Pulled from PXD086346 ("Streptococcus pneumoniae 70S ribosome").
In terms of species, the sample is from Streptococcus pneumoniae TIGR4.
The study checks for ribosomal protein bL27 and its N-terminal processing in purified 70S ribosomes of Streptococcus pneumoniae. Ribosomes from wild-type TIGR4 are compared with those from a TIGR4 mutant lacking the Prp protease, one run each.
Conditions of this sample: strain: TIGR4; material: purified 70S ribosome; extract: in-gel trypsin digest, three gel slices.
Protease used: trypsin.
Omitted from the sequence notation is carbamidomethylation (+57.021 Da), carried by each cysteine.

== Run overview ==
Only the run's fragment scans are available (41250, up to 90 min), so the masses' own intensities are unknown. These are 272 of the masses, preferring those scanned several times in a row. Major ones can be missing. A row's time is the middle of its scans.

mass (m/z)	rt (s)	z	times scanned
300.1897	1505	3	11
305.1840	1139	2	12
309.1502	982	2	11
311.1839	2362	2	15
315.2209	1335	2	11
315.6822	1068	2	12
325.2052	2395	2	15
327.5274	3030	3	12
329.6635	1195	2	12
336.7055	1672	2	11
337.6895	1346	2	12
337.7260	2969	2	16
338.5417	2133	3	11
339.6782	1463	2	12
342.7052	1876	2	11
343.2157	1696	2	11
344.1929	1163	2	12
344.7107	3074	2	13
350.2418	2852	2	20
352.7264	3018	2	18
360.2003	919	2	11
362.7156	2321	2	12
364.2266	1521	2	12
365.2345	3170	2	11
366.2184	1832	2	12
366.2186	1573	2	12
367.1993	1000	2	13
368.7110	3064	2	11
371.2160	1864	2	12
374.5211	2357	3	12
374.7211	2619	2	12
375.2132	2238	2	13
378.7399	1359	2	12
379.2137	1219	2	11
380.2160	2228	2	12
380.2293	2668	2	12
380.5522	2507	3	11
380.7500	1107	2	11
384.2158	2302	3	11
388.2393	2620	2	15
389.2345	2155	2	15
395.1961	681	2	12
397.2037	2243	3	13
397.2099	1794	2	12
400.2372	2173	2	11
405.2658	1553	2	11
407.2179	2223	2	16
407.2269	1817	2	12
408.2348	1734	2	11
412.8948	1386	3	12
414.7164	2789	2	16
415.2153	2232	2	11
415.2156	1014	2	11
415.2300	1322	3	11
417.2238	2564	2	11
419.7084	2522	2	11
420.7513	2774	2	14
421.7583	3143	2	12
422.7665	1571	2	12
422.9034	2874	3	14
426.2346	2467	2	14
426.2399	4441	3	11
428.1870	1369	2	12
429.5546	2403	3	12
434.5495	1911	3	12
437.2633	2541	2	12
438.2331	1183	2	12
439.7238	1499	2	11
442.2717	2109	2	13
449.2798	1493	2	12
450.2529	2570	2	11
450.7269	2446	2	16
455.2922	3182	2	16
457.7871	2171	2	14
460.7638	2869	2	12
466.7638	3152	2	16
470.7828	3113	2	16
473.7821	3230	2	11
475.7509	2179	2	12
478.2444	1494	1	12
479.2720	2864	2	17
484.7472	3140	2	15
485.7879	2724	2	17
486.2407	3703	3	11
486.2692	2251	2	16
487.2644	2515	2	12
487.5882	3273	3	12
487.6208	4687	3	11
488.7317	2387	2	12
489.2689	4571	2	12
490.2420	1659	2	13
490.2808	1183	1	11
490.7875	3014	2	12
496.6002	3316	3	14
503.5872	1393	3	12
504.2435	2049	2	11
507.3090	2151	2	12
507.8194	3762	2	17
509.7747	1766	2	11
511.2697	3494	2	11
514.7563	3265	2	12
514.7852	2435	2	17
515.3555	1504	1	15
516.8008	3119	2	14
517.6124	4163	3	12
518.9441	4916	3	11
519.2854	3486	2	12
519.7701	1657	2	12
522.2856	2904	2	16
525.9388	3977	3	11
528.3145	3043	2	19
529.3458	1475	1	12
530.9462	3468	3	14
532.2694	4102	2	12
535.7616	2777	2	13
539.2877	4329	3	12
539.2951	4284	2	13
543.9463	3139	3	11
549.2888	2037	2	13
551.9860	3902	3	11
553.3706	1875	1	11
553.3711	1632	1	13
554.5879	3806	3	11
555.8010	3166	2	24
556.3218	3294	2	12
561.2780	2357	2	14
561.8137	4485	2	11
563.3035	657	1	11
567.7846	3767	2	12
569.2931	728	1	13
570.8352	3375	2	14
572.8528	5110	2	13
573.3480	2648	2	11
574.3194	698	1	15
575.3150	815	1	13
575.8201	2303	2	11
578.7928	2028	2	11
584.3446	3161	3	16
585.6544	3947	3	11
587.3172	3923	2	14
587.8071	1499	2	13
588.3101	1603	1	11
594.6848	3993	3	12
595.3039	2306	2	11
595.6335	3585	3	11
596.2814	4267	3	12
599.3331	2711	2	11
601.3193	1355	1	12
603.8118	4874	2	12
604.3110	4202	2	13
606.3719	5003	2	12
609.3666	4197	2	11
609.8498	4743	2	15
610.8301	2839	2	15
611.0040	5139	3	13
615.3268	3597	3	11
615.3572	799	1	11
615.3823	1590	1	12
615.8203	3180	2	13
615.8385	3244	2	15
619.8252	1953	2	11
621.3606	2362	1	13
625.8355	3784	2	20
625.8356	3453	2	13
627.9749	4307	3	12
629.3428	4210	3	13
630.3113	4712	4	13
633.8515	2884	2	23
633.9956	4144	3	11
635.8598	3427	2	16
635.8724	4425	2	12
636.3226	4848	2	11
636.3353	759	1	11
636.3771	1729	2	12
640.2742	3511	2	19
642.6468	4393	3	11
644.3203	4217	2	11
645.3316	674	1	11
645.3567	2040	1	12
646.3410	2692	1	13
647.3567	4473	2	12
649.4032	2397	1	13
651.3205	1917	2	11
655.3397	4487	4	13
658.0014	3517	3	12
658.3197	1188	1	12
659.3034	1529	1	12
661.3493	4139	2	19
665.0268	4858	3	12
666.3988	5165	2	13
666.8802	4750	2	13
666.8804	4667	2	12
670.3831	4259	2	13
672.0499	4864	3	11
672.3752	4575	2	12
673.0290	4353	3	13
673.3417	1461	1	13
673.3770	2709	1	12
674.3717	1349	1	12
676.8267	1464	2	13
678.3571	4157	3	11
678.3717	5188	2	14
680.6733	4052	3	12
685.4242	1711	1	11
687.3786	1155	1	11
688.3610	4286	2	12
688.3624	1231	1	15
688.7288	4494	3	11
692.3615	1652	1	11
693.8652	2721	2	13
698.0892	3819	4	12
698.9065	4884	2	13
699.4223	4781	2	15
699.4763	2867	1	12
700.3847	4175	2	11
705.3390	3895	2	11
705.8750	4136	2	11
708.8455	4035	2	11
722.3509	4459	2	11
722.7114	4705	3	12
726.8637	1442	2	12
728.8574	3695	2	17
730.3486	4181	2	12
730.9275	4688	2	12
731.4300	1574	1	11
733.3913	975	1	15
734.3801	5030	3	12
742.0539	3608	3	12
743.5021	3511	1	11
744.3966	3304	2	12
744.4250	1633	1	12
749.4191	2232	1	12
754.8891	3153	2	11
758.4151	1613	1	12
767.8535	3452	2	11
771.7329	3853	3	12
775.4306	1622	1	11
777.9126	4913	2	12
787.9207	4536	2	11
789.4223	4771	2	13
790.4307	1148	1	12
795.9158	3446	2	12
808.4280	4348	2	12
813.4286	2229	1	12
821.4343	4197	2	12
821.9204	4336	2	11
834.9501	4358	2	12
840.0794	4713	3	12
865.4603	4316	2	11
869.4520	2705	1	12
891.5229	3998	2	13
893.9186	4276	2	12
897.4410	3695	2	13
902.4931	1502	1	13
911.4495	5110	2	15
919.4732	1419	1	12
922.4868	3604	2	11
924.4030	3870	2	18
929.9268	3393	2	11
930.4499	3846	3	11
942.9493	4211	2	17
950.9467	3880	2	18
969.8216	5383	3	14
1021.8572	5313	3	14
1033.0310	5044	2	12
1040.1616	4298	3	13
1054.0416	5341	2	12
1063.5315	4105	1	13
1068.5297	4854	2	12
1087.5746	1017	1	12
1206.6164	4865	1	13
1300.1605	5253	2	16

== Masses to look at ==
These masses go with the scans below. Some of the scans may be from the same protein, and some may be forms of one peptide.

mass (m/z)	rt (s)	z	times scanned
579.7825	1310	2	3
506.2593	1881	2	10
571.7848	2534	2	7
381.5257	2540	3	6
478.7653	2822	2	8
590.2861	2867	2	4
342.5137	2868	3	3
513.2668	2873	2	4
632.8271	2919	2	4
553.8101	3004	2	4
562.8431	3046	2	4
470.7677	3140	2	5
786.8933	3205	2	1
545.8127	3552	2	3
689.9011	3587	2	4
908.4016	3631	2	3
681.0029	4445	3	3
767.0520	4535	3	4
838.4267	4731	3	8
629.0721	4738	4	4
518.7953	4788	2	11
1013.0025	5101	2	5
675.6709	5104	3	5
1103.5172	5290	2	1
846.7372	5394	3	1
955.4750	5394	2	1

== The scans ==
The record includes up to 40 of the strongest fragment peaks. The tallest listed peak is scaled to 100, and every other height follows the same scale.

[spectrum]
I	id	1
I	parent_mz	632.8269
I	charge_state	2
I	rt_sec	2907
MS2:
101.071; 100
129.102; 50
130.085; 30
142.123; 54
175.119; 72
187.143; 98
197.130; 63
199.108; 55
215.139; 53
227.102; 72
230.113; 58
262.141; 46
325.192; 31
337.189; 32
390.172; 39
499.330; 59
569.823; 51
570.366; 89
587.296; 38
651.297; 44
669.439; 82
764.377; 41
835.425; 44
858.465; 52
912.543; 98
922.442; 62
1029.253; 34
Peak identities:
m/z 262.14: y2
m/z 651.30: y5
m/z 764.38: y6
m/z 835.43: y7
m/z 922.44: y8
m/z 215.14: b2
m/z 129.10: y1-H2O
m/z 130.09: y1-NH3
m/z 197.13: b2-H2O
m/z 325.19: b3-H2O
m/z 187.14: a2
m/z 101.07: Q immonium
Best hit: LTQSAIM(ox)EIDK (very strong, 99%)
From: Ribonuclease R (rnr, A0A0H2UPW1)

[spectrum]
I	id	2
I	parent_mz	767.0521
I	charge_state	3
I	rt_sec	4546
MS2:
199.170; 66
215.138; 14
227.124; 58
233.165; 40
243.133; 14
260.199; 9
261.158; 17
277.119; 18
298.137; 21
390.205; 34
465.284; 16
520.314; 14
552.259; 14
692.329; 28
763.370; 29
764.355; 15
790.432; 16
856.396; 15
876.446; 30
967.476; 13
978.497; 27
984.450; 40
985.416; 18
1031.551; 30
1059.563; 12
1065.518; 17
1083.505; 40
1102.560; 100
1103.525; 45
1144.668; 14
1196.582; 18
Peak identities:
m/z 692.33: y6
m/z 763.37: y7
m/z 876.45: y8
m/z 1102.56: y10
m/z 243.13: b2
m/z 856.40: b7
m/z 984.45: b8
m/z 1083.51: b9
m/z 1196.58: b10
m/z 1065.52: b9-H2O
m/z 215.14: a2
m/z 277.12: int. FE
Best hit: EIAEHFEQVIPEIATQSSNR selected as M+1 (strong, 90%)
From: Ribonuclease R (rnr, A0A0H2UPW1)

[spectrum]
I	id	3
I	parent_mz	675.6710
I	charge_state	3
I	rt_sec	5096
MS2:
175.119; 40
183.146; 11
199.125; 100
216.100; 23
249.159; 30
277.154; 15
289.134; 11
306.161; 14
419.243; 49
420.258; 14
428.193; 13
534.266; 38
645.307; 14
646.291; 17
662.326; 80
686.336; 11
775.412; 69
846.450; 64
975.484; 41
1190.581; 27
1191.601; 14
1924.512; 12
Peak identities:
m/z 175.12: y1
m/z 306.16: y2
m/z 419.24: y3
m/z 534.27: y4
m/z 662.33: y5
m/z 775.41: y6
m/z 846.45: y7
m/z 975.48: y8
m/z 1190.58: y10
m/z 277.15: b2
m/z 289.13: y2-NH3
m/z 645.31: y5-NH3
m/z 249.16: a2
m/z 216.10: int. SQ
Best hit: IYGTASEISQEALQDIMR (very strong, 99%)
From: Ribonuclease R (rnr, A0A0H2UPW1)

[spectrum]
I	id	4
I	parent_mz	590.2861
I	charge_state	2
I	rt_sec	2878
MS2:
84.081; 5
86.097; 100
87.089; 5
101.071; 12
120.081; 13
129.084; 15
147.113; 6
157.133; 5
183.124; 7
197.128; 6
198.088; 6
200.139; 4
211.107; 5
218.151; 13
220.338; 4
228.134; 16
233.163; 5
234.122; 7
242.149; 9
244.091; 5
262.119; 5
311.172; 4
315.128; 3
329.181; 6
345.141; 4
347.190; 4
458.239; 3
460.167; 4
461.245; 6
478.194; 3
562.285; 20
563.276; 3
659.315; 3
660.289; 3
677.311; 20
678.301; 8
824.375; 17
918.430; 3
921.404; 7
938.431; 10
Peak identities:
m/z 147.11: y1
m/z 218.15: y2
m/z 347.19: y3
m/z 562.29: y5
m/z 677.31: y6
m/z 824.38: y7
m/z 938.43: y8
m/z 242.15: b3
m/z 200.14: y2-H2O
m/z 329.18: y3-H2O
m/z 660.29: y6-NH3
m/z 921.40: y8-NH3
m/z 101.07: a2
m/z 228.13: int. LN
m/z 244.09: int. NE
m/z 262.12: int. NF
m/z 315.13: int. NEA
m/z 345.14: int. TNE
m/z 460.17: int. DTNE
m/z 478.19: int. NFDT
m/z 84.08: K-NH3 immonium
m/z 86.10: L/I immonium
m/z 120.08: F immonium
Best hit: GALNFDTNEAK (very strong, 99%)
From: Ribonuclease R (rnr, A0A0H2UPW1)

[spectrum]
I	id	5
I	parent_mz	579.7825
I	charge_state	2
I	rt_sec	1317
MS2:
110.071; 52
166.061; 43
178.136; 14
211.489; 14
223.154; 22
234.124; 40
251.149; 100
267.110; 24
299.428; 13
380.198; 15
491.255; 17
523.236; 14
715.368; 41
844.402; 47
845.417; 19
Peak identities:
m/z 523.24: y8++
m/z 251.15: b2
m/z 380.20: b3
m/z 223.15: a2
m/z 267.11: int. HE
m/z 110.07: H immonium
Best hit: LHETLENM(ox)R (strong, 90%)
From: Ribonuclease R (rnr, A0A0H2UPW1)

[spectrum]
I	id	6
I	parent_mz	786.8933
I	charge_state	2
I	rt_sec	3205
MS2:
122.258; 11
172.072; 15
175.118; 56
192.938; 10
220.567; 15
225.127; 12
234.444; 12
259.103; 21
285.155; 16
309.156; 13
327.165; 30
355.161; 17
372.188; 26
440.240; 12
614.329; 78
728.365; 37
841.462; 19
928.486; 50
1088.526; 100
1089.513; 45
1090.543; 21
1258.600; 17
Peak identities:
m/z 175.12: y1
m/z 614.33: y5
m/z 728.37: y6
m/z 841.46: y7
m/z 928.49: y8
m/z 1088.53: y9
m/z 1258.60: y11
m/z 372.19: b4
m/z 355.16: b4-NH3
m/z 172.07: int. NG
m/z 259.10: int. SNG
m/z 285.16: int. NGI
Best hit: LSNGICSLNPQVDR (very strong, 99%)
From: Ribonuclease R (rnr, A0A0H2UPW1)

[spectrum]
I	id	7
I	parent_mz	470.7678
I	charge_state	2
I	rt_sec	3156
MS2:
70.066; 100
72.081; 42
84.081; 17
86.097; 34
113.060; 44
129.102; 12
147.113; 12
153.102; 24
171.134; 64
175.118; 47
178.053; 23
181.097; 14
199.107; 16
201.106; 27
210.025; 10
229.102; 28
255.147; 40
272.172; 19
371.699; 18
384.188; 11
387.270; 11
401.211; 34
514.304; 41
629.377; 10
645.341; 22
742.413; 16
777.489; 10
Peak identities:
m/z 175.12: y1
m/z 401.21: y3
m/z 514.30: y4
m/z 645.34: y5
m/z 371.70: y6++
m/z 384.19: y3-NH3
m/z 201.11: int. PM-CO
m/z 229.10: int. PM
m/z 70.07: P immonium
m/z 72.08: V immonium
m/z 86.10: L/I immonium
Best hit: VVPMLPER (very strong, 99%)
From: Ribonuclease R (rnr, A0A0H2UPW1)

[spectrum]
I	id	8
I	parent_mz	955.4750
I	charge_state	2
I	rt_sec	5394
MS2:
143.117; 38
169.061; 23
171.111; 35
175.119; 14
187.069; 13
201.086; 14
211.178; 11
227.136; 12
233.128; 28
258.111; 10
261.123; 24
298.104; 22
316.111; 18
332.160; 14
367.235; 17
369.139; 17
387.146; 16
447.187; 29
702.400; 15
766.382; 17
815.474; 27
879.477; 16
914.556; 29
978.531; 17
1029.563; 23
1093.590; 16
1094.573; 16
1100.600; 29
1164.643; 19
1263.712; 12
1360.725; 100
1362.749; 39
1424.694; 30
Peak identities:
m/z 175.12: y1
m/z 766.38: y6
m/z 879.48: y7
m/z 978.53: y8
m/z 1093.59: y9
m/z 1424.69: y12
m/z 171.11: b2
m/z 815.47: y7-CH4SO
m/z 1360.73: y12-CH4SO
m/z 143.12: a2
m/z 298.10: int. EGE-H2O
m/z 316.11: int. EGE
m/z 332.16: int. PYA
m/z 447.19: int. GEPY
Best hit: AVEGEPYADVLSM(ox)MLLR (weak, 45%); alternatively AVEGEPYADVLSMM(ox)LLR (weak, 45%)
The fragments leave the site open.
From: Ribonuclease R (rnr, A0A0H2UPW1)

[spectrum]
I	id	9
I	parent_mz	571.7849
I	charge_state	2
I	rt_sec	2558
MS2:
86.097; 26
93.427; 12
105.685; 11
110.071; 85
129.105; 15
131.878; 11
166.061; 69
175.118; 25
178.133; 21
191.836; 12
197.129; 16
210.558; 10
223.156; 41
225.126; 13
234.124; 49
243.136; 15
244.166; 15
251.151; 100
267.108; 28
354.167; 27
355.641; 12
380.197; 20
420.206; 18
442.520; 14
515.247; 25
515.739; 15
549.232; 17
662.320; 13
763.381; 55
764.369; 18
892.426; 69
Compared with scan 5, the neutral mass is about 16.00 Da lighter. Shared peaks include that scan's b2 and b3. Shifted by that mass, divided by the ion's charge: scan 5's y8++ to 515.25.
Peak identities:
m/z 175.12: y1
m/z 420.21: y3
m/z 662.32: y5
m/z 763.38: y6
m/z 892.43: y7
m/z 515.25: y8++
m/z 251.15: b2
m/z 380.20: b3
m/z 223.16: a2
m/z 225.13: int. LE-H2O
m/z 243.14: int. LE
m/z 86.10: L/I immonium
m/z 110.07: H immonium
Best hit: LHETLENMR (very strong, 99%)
From: Ribonuclease R (rnr, A0A0H2UPW1)

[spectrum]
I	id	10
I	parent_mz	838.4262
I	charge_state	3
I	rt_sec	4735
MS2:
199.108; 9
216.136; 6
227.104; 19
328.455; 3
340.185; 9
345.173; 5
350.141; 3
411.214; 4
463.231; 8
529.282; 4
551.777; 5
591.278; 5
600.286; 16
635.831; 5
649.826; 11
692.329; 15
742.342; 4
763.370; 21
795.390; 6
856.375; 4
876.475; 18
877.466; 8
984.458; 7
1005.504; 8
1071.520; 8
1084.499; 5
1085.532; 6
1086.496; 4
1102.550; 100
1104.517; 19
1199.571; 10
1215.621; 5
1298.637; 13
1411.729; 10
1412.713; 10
Peak identities:
m/z 463.23: y4
m/z 591.28: y5
m/z 692.33: y6
m/z 763.37: y7
m/z 1005.50: y9
m/z 1102.55: y10
m/z 551.78: y10++
m/z 1215.62: y11
m/z 216.14: b2
m/z 345.17: b3
m/z 795.39: b7
m/z 1071.52: b9
m/z 1199.57: b10
m/z 600.29: b10++
m/z 1298.64: b11
m/z 649.83: b11++
m/z 1411.73: b12
m/z 1085.53: y10-NH3
m/z 984.46: y17-NH3++
m/z 199.11: b2-NH3
m/z 227.10: int. PE
m/z 340.19: int. IPE
Best hit: SKEIAEHFEQVIPEIATQSSNR (very strong, 99%)
From: Ribonuclease R (rnr, A0A0H2UPW1)

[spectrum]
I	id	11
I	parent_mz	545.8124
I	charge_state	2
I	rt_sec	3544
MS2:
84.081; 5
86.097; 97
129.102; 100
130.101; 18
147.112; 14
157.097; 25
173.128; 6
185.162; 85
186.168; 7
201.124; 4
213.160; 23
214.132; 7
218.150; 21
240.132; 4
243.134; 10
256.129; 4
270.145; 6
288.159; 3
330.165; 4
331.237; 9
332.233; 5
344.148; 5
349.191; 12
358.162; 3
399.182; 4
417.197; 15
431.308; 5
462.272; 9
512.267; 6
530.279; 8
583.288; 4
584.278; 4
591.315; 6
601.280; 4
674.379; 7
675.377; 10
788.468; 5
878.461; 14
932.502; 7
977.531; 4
Peak identities:
m/z 147.11: y1
m/z 218.15: y2
m/z 349.19: y3
m/z 462.27: y4
m/z 591.32: y5
m/z 878.46: y8
m/z 977.53: y9
m/z 213.16: b2
m/z 129.10: y1-H2O
m/z 201.12: y2-NH3
m/z 185.16: a2
m/z 243.13: int. IE
m/z 330.17: int. SIE
m/z 417.20: int. SSIE
m/z 84.08: K-NH3 immonium
m/z 86.10: L/I immonium
Best hit: IVSSIELMAK (very strong, 99%)
From: Ribonuclease R (rnr, A0A0H2UPW1)

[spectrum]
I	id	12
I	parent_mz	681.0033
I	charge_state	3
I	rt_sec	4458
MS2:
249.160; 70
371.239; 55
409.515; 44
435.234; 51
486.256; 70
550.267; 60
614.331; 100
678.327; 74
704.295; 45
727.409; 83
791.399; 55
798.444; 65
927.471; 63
Against scan 3, this peptide measures about 16.00 Da heavier. Shifted by that mass: scan 3's y3 to 435.23, y4 to 550.27, y5 to 678.33, y6 to 791.40.
Peak identities:
m/z 435.23: y3
m/z 550.27: y4
m/z 678.33: y5
m/z 791.40: y6
m/z 371.24: y3-CH4SO
m/z 727.41: y6-CH4SO
m/z 798.44: y7-CH4SO
m/z 249.16: a2
Best hit: IYGTASEISQEALQDIM(ox)R (weak, 60%)
From: Ribonuclease R (rnr, A0A0H2UPW1), if the peptide is right

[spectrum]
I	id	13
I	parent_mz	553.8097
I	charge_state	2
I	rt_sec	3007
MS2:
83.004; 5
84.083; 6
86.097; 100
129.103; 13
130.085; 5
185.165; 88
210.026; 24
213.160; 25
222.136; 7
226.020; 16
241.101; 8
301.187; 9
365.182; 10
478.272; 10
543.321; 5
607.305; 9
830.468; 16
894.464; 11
Against scan 11, this peptide measures about 15.99 Da heavier. The peaks in common include that scan's b2. Shifted by that mass: that scan's y3 to 365.18, y4 to 478.27, y8 to 894.46.
Peak identities:
m/z 365.18: y3
m/z 478.27: y4
m/z 894.46: y8
m/z 213.16: b2
m/z 129.10: y1-H2O
m/z 130.09: y1-NH3
m/z 301.19: y3-CH4SO
m/z 830.47: y8-CH4SO
m/z 185.17: a2
m/z 86.10: L/I immonium
Best hit: IVSSIELM(ox)AK (strong, 90%)
From: Ribonuclease R (rnr, A0A0H2UPW1)

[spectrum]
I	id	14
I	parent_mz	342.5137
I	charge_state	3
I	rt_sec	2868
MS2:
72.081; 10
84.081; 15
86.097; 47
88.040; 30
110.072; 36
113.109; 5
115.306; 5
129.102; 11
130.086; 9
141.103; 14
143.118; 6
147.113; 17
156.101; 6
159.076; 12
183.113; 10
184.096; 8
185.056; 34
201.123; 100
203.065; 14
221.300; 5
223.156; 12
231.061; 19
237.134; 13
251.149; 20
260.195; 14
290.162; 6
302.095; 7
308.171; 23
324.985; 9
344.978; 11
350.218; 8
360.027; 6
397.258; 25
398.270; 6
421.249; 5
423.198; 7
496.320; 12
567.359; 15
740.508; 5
Peak identities:
m/z 147.11: y1
m/z 260.20: y2
m/z 397.26: y3
m/z 496.32: y4
m/z 567.36: y5
m/z 129.10: y1-H2O
m/z 130.09: y1-NH3
m/z 88.04: a1
m/z 201.12: a2
m/z 203.07: int. DD-CO
m/z 223.16: int. HI-CO
m/z 231.06: int. DD
m/z 237.13: int. VH
m/z 251.15: int. HI
m/z 302.10: int. DDA
m/z 308.17: int. AVH
m/z 350.22: int. VHI
m/z 423.20: int. DAVH
m/z 72.08: V immonium
m/z 84.08: K-NH3 immonium
m/z 86.10: L/I immonium
m/z 110.07: H immonium
Best hit: DLDDAVHIK (very strong, 98%)
From: Ribonuclease R (rnr, A0A0H2UPW1)

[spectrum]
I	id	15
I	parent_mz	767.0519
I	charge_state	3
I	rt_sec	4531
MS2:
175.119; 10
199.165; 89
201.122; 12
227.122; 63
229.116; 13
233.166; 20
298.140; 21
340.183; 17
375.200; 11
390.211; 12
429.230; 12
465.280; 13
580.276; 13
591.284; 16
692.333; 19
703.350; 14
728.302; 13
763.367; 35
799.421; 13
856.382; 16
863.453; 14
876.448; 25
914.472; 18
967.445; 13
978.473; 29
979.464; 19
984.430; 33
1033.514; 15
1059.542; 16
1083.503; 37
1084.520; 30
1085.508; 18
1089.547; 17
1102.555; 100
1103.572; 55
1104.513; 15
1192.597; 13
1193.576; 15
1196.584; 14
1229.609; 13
Peak identities:
m/z 175.12: y1
m/z 591.28: y5
m/z 692.33: y6
m/z 763.37: y7
m/z 876.45: y8
m/z 1102.56: y10
m/z 580.28: b5
m/z 856.38: b7
m/z 984.43: b8
m/z 1083.50: b9
m/z 1196.58: b10
m/z 1084.52: y10-H2O
m/z 1085.51: y10-NH3
Best hit: EIAEHFEQVIPEIATQSSNR selected as M+1 (very strong, 99%)
From: Ribonuclease R (rnr, A0A0H2UPW1)

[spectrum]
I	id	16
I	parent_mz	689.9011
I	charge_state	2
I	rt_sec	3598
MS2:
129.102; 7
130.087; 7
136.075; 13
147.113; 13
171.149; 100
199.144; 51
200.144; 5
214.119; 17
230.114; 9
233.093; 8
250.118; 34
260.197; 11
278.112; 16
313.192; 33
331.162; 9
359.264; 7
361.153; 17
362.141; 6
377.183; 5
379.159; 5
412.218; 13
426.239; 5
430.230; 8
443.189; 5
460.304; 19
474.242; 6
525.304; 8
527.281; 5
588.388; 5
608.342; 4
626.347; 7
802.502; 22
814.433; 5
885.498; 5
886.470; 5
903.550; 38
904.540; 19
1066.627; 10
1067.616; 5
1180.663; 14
Peak identities:
m/z 147.11: y1
m/z 260.20: y2
m/z 359.26: y3
m/z 802.50: y7
m/z 903.55: y8
m/z 1066.63: y9
m/z 1180.66: y10
m/z 199.14: b2
m/z 313.19: b3
m/z 129.10: y1-H2O
m/z 130.09: y1-NH3
m/z 525.30: y9-NH3++
m/z 171.15: a2
m/z 214.12: int. VN
m/z 230.11: int. TQ
m/z 250.12: int. NY-CO
m/z 278.11: int. NY
m/z 331.16: int. TQT
m/z 361.15: int. NYT-H2O
m/z 377.18: int. VNY
m/z 379.16: int. NYT
m/z 430.23: int. TQTV
m/z 136.08: Y immonium
Best hit: VVNYTITQTVIK (very strong, 99%)
From: Ribonuclease R (rnr, A0A0H2UPW1)

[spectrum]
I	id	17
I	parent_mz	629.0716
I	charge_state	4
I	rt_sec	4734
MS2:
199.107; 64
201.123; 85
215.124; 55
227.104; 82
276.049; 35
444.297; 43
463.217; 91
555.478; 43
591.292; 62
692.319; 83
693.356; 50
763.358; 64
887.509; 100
Peak identities:
m/z 463.22: y4
m/z 591.29: y5
m/z 692.32: y6
m/z 763.36: y7
m/z 199.11: b2-NH3
m/z 227.10: int. PE
Best hit: SKEIAEHFEQVIPEIATQSSNR (weak, 60%)
From: Ribonuclease R (rnr, A0A0H2UPW1), if the peptide is right

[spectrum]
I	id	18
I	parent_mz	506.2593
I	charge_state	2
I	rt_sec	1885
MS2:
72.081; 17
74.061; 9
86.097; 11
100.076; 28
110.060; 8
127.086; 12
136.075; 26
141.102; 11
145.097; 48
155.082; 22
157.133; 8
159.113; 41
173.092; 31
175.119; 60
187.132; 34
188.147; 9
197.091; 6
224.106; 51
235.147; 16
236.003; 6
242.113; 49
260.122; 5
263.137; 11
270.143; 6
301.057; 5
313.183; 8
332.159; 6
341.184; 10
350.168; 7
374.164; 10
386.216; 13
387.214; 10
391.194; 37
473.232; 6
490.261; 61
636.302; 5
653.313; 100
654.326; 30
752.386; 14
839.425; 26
Peak identities:
m/z 175.12: y1
m/z 391.19: y3
m/z 490.26: y4
m/z 653.31: y5
m/z 752.39: y6
m/z 839.43: y7
m/z 173.09: b2
m/z 260.12: b3
m/z 374.16: y3-NH3
m/z 473.23: y4-NH3
m/z 636.30: y5-NH3
m/z 155.08: b2-H2O
m/z 242.11: b3-H2O
m/z 341.18: b4-H2O
m/z 145.10: a2
m/z 263.14: int. VY
m/z 332.16: int. SVY-H2O
m/z 350.17: int. SVY
m/z 72.08: V immonium
m/z 74.06: T immonium
m/z 136.08: Y immonium
Best hit: ATSVYVTDR (very strong, 99%)
From: Ribonuclease R (rnr, A0A0H2UPW1)

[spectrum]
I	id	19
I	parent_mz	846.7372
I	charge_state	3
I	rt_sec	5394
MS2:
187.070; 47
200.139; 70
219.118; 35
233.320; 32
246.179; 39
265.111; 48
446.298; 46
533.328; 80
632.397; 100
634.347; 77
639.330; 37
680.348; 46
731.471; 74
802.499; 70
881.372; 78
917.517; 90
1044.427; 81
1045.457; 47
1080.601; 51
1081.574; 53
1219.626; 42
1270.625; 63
Peak identities:
m/z 246.18: y2
m/z 446.30: y4
m/z 533.33: y5
m/z 632.40: y6
m/z 731.47: y7
m/z 802.50: y8
m/z 917.52: y9
m/z 1080.60: y10
m/z 200.14: b2
m/z 881.37: b7
m/z 1044.43: b8
m/z 187.07: int. GE
Best hit: KAEYMEEYVGEEYDAVVSSIVK (very strong, 99%)
From: Ribonuclease R (rnr, A0A0H2UPW1)

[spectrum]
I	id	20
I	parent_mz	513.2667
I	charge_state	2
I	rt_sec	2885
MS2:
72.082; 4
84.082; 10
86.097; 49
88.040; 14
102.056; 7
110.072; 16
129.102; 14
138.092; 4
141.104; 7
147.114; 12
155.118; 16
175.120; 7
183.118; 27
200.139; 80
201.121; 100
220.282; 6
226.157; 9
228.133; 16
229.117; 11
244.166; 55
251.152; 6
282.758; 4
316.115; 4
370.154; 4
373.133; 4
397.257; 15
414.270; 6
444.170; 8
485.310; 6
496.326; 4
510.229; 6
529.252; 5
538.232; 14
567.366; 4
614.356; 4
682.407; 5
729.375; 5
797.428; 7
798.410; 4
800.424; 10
Same neutral mass as scan 14, at another charge and at about the same time. The peaks in common include scan 14's y1, y3, y4 and y5.
Peak identities:
m/z 147.11: y1
m/z 397.26: y3
m/z 496.33: y4
m/z 567.37: y5
m/z 797.43: y7
m/z 229.12: b2
m/z 129.10: y1-H2O
m/z 88.04: a1
m/z 201.12: a2
m/z 251.15: int. HI
m/z 72.08: V immonium
m/z 84.08: K-NH3 immonium
m/z 86.10: L/I immonium
m/z 110.07: H immonium
Best hit: DLDDAVHIK (very strong, 99%)
From: Ribonuclease R (rnr, A0A0H2UPW1)

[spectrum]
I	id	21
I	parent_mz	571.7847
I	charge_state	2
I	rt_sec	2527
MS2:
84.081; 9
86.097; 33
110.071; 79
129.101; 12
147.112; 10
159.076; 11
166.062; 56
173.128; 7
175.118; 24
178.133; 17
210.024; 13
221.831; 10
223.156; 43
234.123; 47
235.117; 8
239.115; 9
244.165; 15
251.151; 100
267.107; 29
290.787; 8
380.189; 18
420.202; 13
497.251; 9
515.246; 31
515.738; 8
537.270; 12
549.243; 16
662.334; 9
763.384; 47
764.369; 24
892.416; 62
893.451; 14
Same precursor as scan 9. The peaks in common include that scan's b2, b3, y1, y3, y5, y6, y7 and y8++.
Peak identities:
m/z 175.12: y1
m/z 420.20: y3
m/z 549.24: y4
m/z 662.33: y5
m/z 763.38: y6
m/z 892.42: y7
m/z 515.25: y8++
m/z 251.15: b2
m/z 380.19: b3
m/z 223.16: a2
m/z 239.12: int. HE-CO
m/z 267.11: int. HE
m/z 86.10: L/I immonium
m/z 110.07: H immonium
Best hit: LHETLENMR (very strong, 99%)
From: Ribonuclease R (rnr, A0A0H2UPW1)

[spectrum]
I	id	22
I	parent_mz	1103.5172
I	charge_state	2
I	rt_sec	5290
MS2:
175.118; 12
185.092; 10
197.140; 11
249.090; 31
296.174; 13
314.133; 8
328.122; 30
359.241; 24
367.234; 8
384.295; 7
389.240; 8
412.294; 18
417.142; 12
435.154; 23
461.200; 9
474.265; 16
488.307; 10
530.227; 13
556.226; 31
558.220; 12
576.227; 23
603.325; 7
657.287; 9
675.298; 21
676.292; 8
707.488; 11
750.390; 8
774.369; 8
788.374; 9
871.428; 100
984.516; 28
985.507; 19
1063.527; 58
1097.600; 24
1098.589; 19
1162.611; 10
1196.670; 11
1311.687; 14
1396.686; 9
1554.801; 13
Peak identities:
m/z 389.24: y3
m/z 488.31: y4
m/z 603.33: y5
m/z 750.39: y6
m/z 1063.53: y9
m/z 1162.61: y10
m/z 1396.69: y12
m/z 249.09: b2
m/z 435.15: b4
m/z 185.09: b2-CH4SO
m/z 417.14: b4-H2O
m/z 530.23: b5-H2O
m/z 314.13: int. PSE
m/z 461.20: int. PSEF
m/z 576.23: int. PSEFD
m/z 675.30: int. PSEFDV
Best hit: M(ox)TGEIDFSFVPSEFDVIEK (very strong, 99%)
From: Ribonuclease R (rnr, A0A0H2UPW1)
Likely also present: KLGIPVVAMVDTNTDPDDIDVIIPANDDAIR, charge 3, m/z 1102.57; its peaks: y1 175.12, y3 359.24, b4 412.29, y4 474.27, y7 774.37, y8 871.43, y9 984.52, y10 1097.60, y12 1311.69

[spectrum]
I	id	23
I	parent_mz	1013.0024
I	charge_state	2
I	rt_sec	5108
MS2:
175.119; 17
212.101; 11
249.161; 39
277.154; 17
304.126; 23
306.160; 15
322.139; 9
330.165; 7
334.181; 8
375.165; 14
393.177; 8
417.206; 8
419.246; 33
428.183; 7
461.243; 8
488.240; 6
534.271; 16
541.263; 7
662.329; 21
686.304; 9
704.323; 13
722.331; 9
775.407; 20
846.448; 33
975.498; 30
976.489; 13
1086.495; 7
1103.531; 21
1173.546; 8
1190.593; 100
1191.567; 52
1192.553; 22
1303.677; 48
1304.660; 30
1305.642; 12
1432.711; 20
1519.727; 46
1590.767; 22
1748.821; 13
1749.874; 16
The same neutral mass as scan 3, at another charge and at about the same time. Recurring here: that scan's y2, y3, y4, y5, y6, y7, y8 and y10.
Peak identities:
m/z 175.12: y1
m/z 306.16: y2
m/z 419.25: y3
m/z 534.27: y4
m/z 662.33: y5
m/z 775.41: y6
m/z 846.45: y7
m/z 975.50: y8
m/z 1103.53: y9
m/z 1190.59: y10
m/z 1303.68: y11
m/z 1432.71: y12
m/z 1519.73: y13
m/z 1590.77: y14
m/z 1748.82: y16
m/z 277.15: b2
m/z 334.18: b3
m/z 722.33: b7
m/z 1173.55: y10-NH3
m/z 417.21: b4-H2O
m/z 704.32: b7-H2O
m/z 249.16: a2
m/z 322.14: int. YGT
m/z 330.17: int. SEI
m/z 393.18: int. YGTA
Best hit: IYGTASEISQEALQDIMR (very strong, 99%)
From: Ribonuclease R (rnr, A0A0H2UPW1)

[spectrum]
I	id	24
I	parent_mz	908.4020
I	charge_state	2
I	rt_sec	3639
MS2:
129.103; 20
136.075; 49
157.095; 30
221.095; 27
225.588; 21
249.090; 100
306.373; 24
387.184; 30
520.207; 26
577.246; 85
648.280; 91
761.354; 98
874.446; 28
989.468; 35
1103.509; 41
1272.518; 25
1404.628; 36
Peak identities:
m/z 577.25: y5
m/z 648.28: y6
m/z 761.35: y7
m/z 874.45: y8
m/z 989.47: y9
m/z 1103.51: y10
m/z 1404.63: y13
m/z 249.09: b2
m/z 387.18: y3-H2O
m/z 221.10: a2
m/z 136.08: Y immonium
Best hit: M(ox)TYSDVNDILAGDEEK (very strong, 99%)
From: Ribonuclease R (rnr, A0A0H2UPW1)

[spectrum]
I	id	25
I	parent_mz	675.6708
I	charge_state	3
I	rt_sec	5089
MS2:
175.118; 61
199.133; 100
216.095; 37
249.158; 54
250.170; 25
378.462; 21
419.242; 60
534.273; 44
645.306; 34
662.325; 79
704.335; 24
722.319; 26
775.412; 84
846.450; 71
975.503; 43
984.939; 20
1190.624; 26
Same neutral mass as scan 23, at another charge and at about the same time. The peaks in common include that scan's y1, y3, y4, y5, y6, y7 and y8.
Peak identities:
m/z 175.12: y1
m/z 419.24: y3
m/z 534.27: y4
m/z 662.33: y5
m/z 775.41: y6
m/z 846.45: y7
m/z 975.50: y8
m/z 645.31: y5-NH3
m/z 249.16: a2
m/z 216.10: int. SQ
Best hit: IYGTASEISQEALQDIMR (strong, 90%)
From: Ribonuclease R (rnr, A0A0H2UPW1)

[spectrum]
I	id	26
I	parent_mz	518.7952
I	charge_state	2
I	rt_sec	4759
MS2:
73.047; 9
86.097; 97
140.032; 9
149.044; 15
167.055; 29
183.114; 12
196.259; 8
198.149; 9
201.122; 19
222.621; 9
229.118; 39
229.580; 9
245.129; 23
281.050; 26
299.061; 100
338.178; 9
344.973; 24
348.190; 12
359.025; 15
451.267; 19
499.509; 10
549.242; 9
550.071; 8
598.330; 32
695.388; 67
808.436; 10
Peak identities:
m/z 338.18: y2
m/z 451.27: y3
m/z 598.33: y4
m/z 695.39: y5
m/z 229.12: b2
m/z 201.12: a2
m/z 245.13: int. PF
m/z 86.10: L/I immonium
Best hit: LDLPFIYR (very strong, 99%)
From: Ribonuclease R (rnr, A0A0H2UPW1)

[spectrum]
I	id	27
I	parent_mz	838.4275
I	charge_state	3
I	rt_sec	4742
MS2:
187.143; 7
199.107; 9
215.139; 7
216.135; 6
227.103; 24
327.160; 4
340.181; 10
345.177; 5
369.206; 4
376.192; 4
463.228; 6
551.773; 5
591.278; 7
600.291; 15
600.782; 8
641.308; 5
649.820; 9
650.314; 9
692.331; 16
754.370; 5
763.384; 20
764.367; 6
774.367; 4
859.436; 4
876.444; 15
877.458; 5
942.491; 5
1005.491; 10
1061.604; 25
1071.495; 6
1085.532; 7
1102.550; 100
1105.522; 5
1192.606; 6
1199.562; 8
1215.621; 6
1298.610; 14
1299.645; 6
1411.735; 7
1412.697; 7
The same precursor as scan 10 and at about the same time. The peaks in common include that scan's y4, y5, y6, y7, y9, y10, y10++ and y11.
Peak identities:
m/z 376.19: y3
m/z 463.23: y4
m/z 591.28: y5
m/z 692.33: y6
m/z 763.38: y7
m/z 876.44: y8
m/z 1005.49: y9
m/z 1102.55: y10
m/z 551.77: y10++
m/z 1215.62: y11
m/z 216.14: b2
m/z 345.18: b3
m/z 1071.50: b9
m/z 1199.56: b10
m/z 600.29: b10++
m/z 649.82: b11++
m/z 1411.74: b12
m/z 859.44: y8-NH3
m/z 1085.53: y10-NH3
m/z 199.11: b2-NH3
m/z 327.16: b3-H2O
m/z 641.31: b6-NH3
m/z 227.10: int. PE
Best hit: SKEIAEHFEQVIPEIATQSSNR (very strong, 99%)
From: Ribonuclease R (rnr, A0A0H2UPW1)

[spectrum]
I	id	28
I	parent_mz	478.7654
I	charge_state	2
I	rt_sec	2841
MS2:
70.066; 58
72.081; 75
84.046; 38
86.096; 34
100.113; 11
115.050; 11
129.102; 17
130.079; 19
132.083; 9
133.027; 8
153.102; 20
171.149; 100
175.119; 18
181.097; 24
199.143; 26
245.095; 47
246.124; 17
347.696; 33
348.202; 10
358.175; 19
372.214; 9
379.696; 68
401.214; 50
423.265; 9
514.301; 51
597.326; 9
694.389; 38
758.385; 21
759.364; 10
Relative to scan 7, this peptide measures about 16.00 Da heavier. Shared peaks include that scan's y1, y3 and y4. Moved by the same mass, divided by the ion's charge: scan 7's y6++ to 379.70.
Peak identities:
m/z 175.12: y1
m/z 401.21: y3
m/z 514.30: y4
m/z 758.39: y6
m/z 379.70: y6++
m/z 199.14: b2
m/z 694.39: y6-CH4SO
m/z 347.70: y6-CH4SO++
m/z 171.15: a2
m/z 245.10: int. PM(ox)
m/z 70.07: P immonium
m/z 72.08: V immonium
m/z 84.05: E-H2O immonium
m/z 86.10: L/I immonium
Best hit: VVPM(ox)LPER (very strong, 99%)
From: Ribonuclease R (rnr, A0A0H2UPW1)

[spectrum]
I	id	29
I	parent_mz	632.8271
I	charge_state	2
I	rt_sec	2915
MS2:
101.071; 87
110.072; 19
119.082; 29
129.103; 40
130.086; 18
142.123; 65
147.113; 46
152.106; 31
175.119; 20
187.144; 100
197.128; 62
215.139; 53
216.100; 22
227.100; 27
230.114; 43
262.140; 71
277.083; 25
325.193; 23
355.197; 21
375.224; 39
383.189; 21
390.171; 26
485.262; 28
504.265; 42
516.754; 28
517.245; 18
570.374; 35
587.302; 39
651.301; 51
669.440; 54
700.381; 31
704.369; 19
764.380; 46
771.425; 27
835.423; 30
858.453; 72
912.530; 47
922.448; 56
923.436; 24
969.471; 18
Same precursor as scan 1 and at about the same time. Shared peaks include scan 1's b2, y2, y5, y6, y7 and y8.
Peak identities:
m/z 147.11: y1
m/z 262.14: y2
m/z 375.22: y3
m/z 504.27: y4
m/z 651.30: y5
m/z 764.38: y6
m/z 835.42: y7
m/z 922.45: y8
m/z 215.14: b2
m/z 129.10: y1-H2O
m/z 130.09: y1-NH3
m/z 587.30: y5-CH4SO
m/z 771.43: y7-CH4SO
m/z 858.45: y8-CH4SO
m/z 516.75: y9-H2O++
m/z 517.25: y9-NH3++
m/z 197.13: b2-H2O
m/z 187.14: a2
m/z 216.10: int. QS
m/z 230.11: int. TQ
m/z 277.08: int. M(ox)E
m/z 390.17: int. IM(ox)E
m/z 101.07: Q immonium
Best hit: LTQSAIM(ox)EIDK (very strong, 99%)
From: Ribonuclease R (rnr, A0A0H2UPW1)

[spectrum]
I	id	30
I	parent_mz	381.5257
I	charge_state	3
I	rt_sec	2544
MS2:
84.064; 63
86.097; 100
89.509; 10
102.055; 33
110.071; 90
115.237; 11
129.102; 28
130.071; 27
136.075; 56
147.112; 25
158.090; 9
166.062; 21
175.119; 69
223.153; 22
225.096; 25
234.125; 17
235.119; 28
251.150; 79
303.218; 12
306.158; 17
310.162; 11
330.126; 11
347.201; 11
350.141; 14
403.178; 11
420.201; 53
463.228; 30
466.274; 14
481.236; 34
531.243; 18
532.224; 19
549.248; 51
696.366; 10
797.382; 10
The same neutral mass as scan 9, at another charge and at about the same time. Shared peaks include scan 9's b2, y1 and y3.
Peak identities:
m/z 175.12: y1
m/z 306.16: y2
m/z 420.20: y3
m/z 549.25: y4
m/z 251.15: b2
m/z 481.24: b4
m/z 158.09: y1-NH3
m/z 403.18: y3-NH3
m/z 532.22: y4-NH3
m/z 463.23: b4-H2O
m/z 223.15: a2
m/z 86.10: L/I immonium
m/z 102.06: E immonium
m/z 110.07: H immonium
Best hit: LHETLENMR (very strong, 99%)
From: Ribonuclease R (rnr, A0A0H2UPW1)

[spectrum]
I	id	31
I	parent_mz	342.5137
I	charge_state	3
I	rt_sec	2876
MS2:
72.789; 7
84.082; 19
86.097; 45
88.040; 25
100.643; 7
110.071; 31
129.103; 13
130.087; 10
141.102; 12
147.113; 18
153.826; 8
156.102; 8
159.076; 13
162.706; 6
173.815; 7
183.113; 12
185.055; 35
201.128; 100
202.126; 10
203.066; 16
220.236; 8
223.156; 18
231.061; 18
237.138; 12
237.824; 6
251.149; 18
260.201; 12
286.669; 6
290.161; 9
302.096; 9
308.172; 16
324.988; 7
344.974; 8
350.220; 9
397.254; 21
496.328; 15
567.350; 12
The same precursor as scan 14 and at about the same time. The peaks in common include that scan's y1, y2, y3, y4 and y5.
Peak identities:
m/z 147.11: y1
m/z 260.20: y2
m/z 397.25: y3
m/z 496.33: y4
m/z 567.35: y5
m/z 129.10: y1-H2O
m/z 130.09: y1-NH3
m/z 88.04: a1
m/z 308.17: int. AVH
m/z 350.22: int. VHI
m/z 84.08: K-NH3 immonium
m/z 86.10: L/I immonium
m/z 110.07: H immonium
Best hit: DLDDAVHIK (very strong, 99%)
From: Ribonuclease R (rnr, A0A0H2UPW1)

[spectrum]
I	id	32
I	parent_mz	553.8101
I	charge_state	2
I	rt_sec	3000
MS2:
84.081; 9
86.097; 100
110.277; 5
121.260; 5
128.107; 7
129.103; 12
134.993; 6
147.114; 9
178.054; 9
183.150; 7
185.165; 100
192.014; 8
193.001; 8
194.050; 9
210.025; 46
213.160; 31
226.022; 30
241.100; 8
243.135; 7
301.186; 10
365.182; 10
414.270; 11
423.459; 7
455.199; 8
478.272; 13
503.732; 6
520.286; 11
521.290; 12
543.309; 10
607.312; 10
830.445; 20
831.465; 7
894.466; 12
The same precursor as scan 13 and at about the same time. The peaks in common include that scan's b2, y3, y4 and y8.
Peak identities:
m/z 147.11: y1
m/z 365.18: y3
m/z 478.27: y4
m/z 607.31: y5
m/z 894.47: y8
m/z 213.16: b2
m/z 129.10: y1-H2O
m/z 301.19: y3-CH4SO
m/z 414.27: y4-CH4SO
m/z 185.17: a2
m/z 243.14: int. IE
m/z 84.08: K-NH3 immonium
m/z 86.10: L/I immonium
Best hit: IVSSIELM(ox)AK (very strong, 99%)
From: Ribonuclease R (rnr, A0A0H2UPW1)

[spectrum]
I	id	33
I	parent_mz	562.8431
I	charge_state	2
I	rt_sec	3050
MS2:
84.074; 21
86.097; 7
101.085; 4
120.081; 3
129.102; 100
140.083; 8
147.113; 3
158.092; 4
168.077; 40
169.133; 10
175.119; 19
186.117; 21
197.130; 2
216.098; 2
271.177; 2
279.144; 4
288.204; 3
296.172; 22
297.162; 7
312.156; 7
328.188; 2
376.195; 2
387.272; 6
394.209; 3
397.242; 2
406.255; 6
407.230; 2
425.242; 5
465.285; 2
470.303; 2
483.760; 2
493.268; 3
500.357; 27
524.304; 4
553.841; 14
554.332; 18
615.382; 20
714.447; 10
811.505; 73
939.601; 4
Peak identities:
m/z 175.12: y1
m/z 288.20: y2
m/z 387.27: y3
m/z 500.36: y4
m/z 615.38: y5
m/z 714.45: y6
m/z 811.51: y7
m/z 406.26: y7++
m/z 939.60: y8
m/z 470.30: y8++
m/z 271.18: y2-NH3
m/z 168.08: b2-H2O
m/z 296.17: b3-H2O
m/z 394.21: b4-NH3
m/z 158.09: a2
m/z 553.84: precursor-H2O++
m/z 554.33: precursor-NH3++
m/z 169.13: int. PV-CO
m/z 197.13: int. PV
m/z 312.16: int. PVD
m/z 328.19: int. VDI
m/z 425.24: int. PVDI
m/z 86.10: L/I immonium
Best hit: QGKPVDIVLR (very strong, 99%)
From: Ribonuclease R (rnr, A0A0H2UPW1)

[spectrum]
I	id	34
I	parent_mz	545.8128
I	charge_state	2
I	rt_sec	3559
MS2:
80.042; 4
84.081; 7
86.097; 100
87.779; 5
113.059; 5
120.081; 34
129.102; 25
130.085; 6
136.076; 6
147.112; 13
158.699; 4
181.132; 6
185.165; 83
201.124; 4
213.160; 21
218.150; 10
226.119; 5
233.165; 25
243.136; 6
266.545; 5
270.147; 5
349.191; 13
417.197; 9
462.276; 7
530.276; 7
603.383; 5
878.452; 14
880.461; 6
The same precursor as scan 11 and at about the same time. Shared peaks include scan 11's b2, y1, y2, y3, y4 and y8.
Peak identities:
m/z 147.11: y1
m/z 218.15: y2
m/z 349.19: y3
m/z 462.28: y4
m/z 878.45: y8
m/z 213.16: b2
m/z 129.10: y1-H2O
m/z 130.09: y1-NH3
m/z 201.12: y2-NH3
m/z 185.17: a2
m/z 243.14: int. IE
m/z 417.20: int. SSIE
m/z 84.08: K-NH3 immonium
m/z 86.10: L/I immonium
Best hit: IVSSIELMAK (very strong, 99%)
From: Ribonuclease R (rnr, A0A0H2UPW1)

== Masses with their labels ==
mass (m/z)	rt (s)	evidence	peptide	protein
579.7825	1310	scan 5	LHETLENM(ox)R	rnr
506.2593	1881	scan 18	ATSVYVTDR	rnr
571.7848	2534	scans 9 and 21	LHETLENMR	rnr
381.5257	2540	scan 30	LHETLENMR	rnr
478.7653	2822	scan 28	VVPM(ox)LPER	rnr
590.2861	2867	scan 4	GALNFDTNEAK	rnr
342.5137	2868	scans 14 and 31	DLDDAVHIK	rnr
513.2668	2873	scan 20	DLDDAVHIK	rnr
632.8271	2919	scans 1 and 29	LTQSAIM(ox)EIDK	rnr
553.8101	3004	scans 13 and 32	IVSSIELM(ox)AK	rnr
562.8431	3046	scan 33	QGKPVDIVLR	rnr
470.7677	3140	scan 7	VVPMLPER	rnr
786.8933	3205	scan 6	LSNGICSLNPQVDR	rnr
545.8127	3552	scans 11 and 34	IVSSIELMAK	rnr
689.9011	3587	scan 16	VVNYTITQTVIK	rnr
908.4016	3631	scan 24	M(ox)TYSDVNDILAGDEEK	rnr
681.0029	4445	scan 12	IYGTASEISQEALQDIM(ox)R (uncertain)	rnr, if the peptide is right
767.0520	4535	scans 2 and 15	EIAEHFEQVIPEIATQSSNR selected as M+1	rnr
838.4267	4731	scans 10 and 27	SKEIAEHFEQVIPEIATQSSNR	rnr
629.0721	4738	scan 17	SKEIAEHFEQVIPEIATQSSNR (uncertain)	rnr, if the peptide is right
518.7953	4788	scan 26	LDLPFIYR	rnr
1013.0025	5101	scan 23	IYGTASEISQEALQDIMR	rnr
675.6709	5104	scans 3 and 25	IYGTASEISQEALQDIMR	rnr
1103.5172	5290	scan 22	M(ox)TGEIDFSFVPSEFDVIEK	rnr
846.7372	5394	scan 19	KAEYMEEYVGEEYDAVVSSIVK	rnr
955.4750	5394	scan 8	AVEGEPYADVLSM(ox)MLLR (site uncertain)	rnr

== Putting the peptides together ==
- Scans 1, 2, 3, 4, 5, 6, 7, 8, 9, 10, 11, 13, 14, 15, 16, 18, 19, 20, 21, 22, 23, 24, 25, 26, 27, 28, 29, 30, 31, 32, 33 and 34: 18 peptides of Ribonuclease R (rnr, A0A0H2UPW1). These scans cover residues 268-276, 310-351, 355-366, 371-386, 393-411, 415-425, 431-440, 467-474, 498-532, 579-600, 616-637 and 695-713 of its 784 residues. Scans 12 and 17 may belong here too.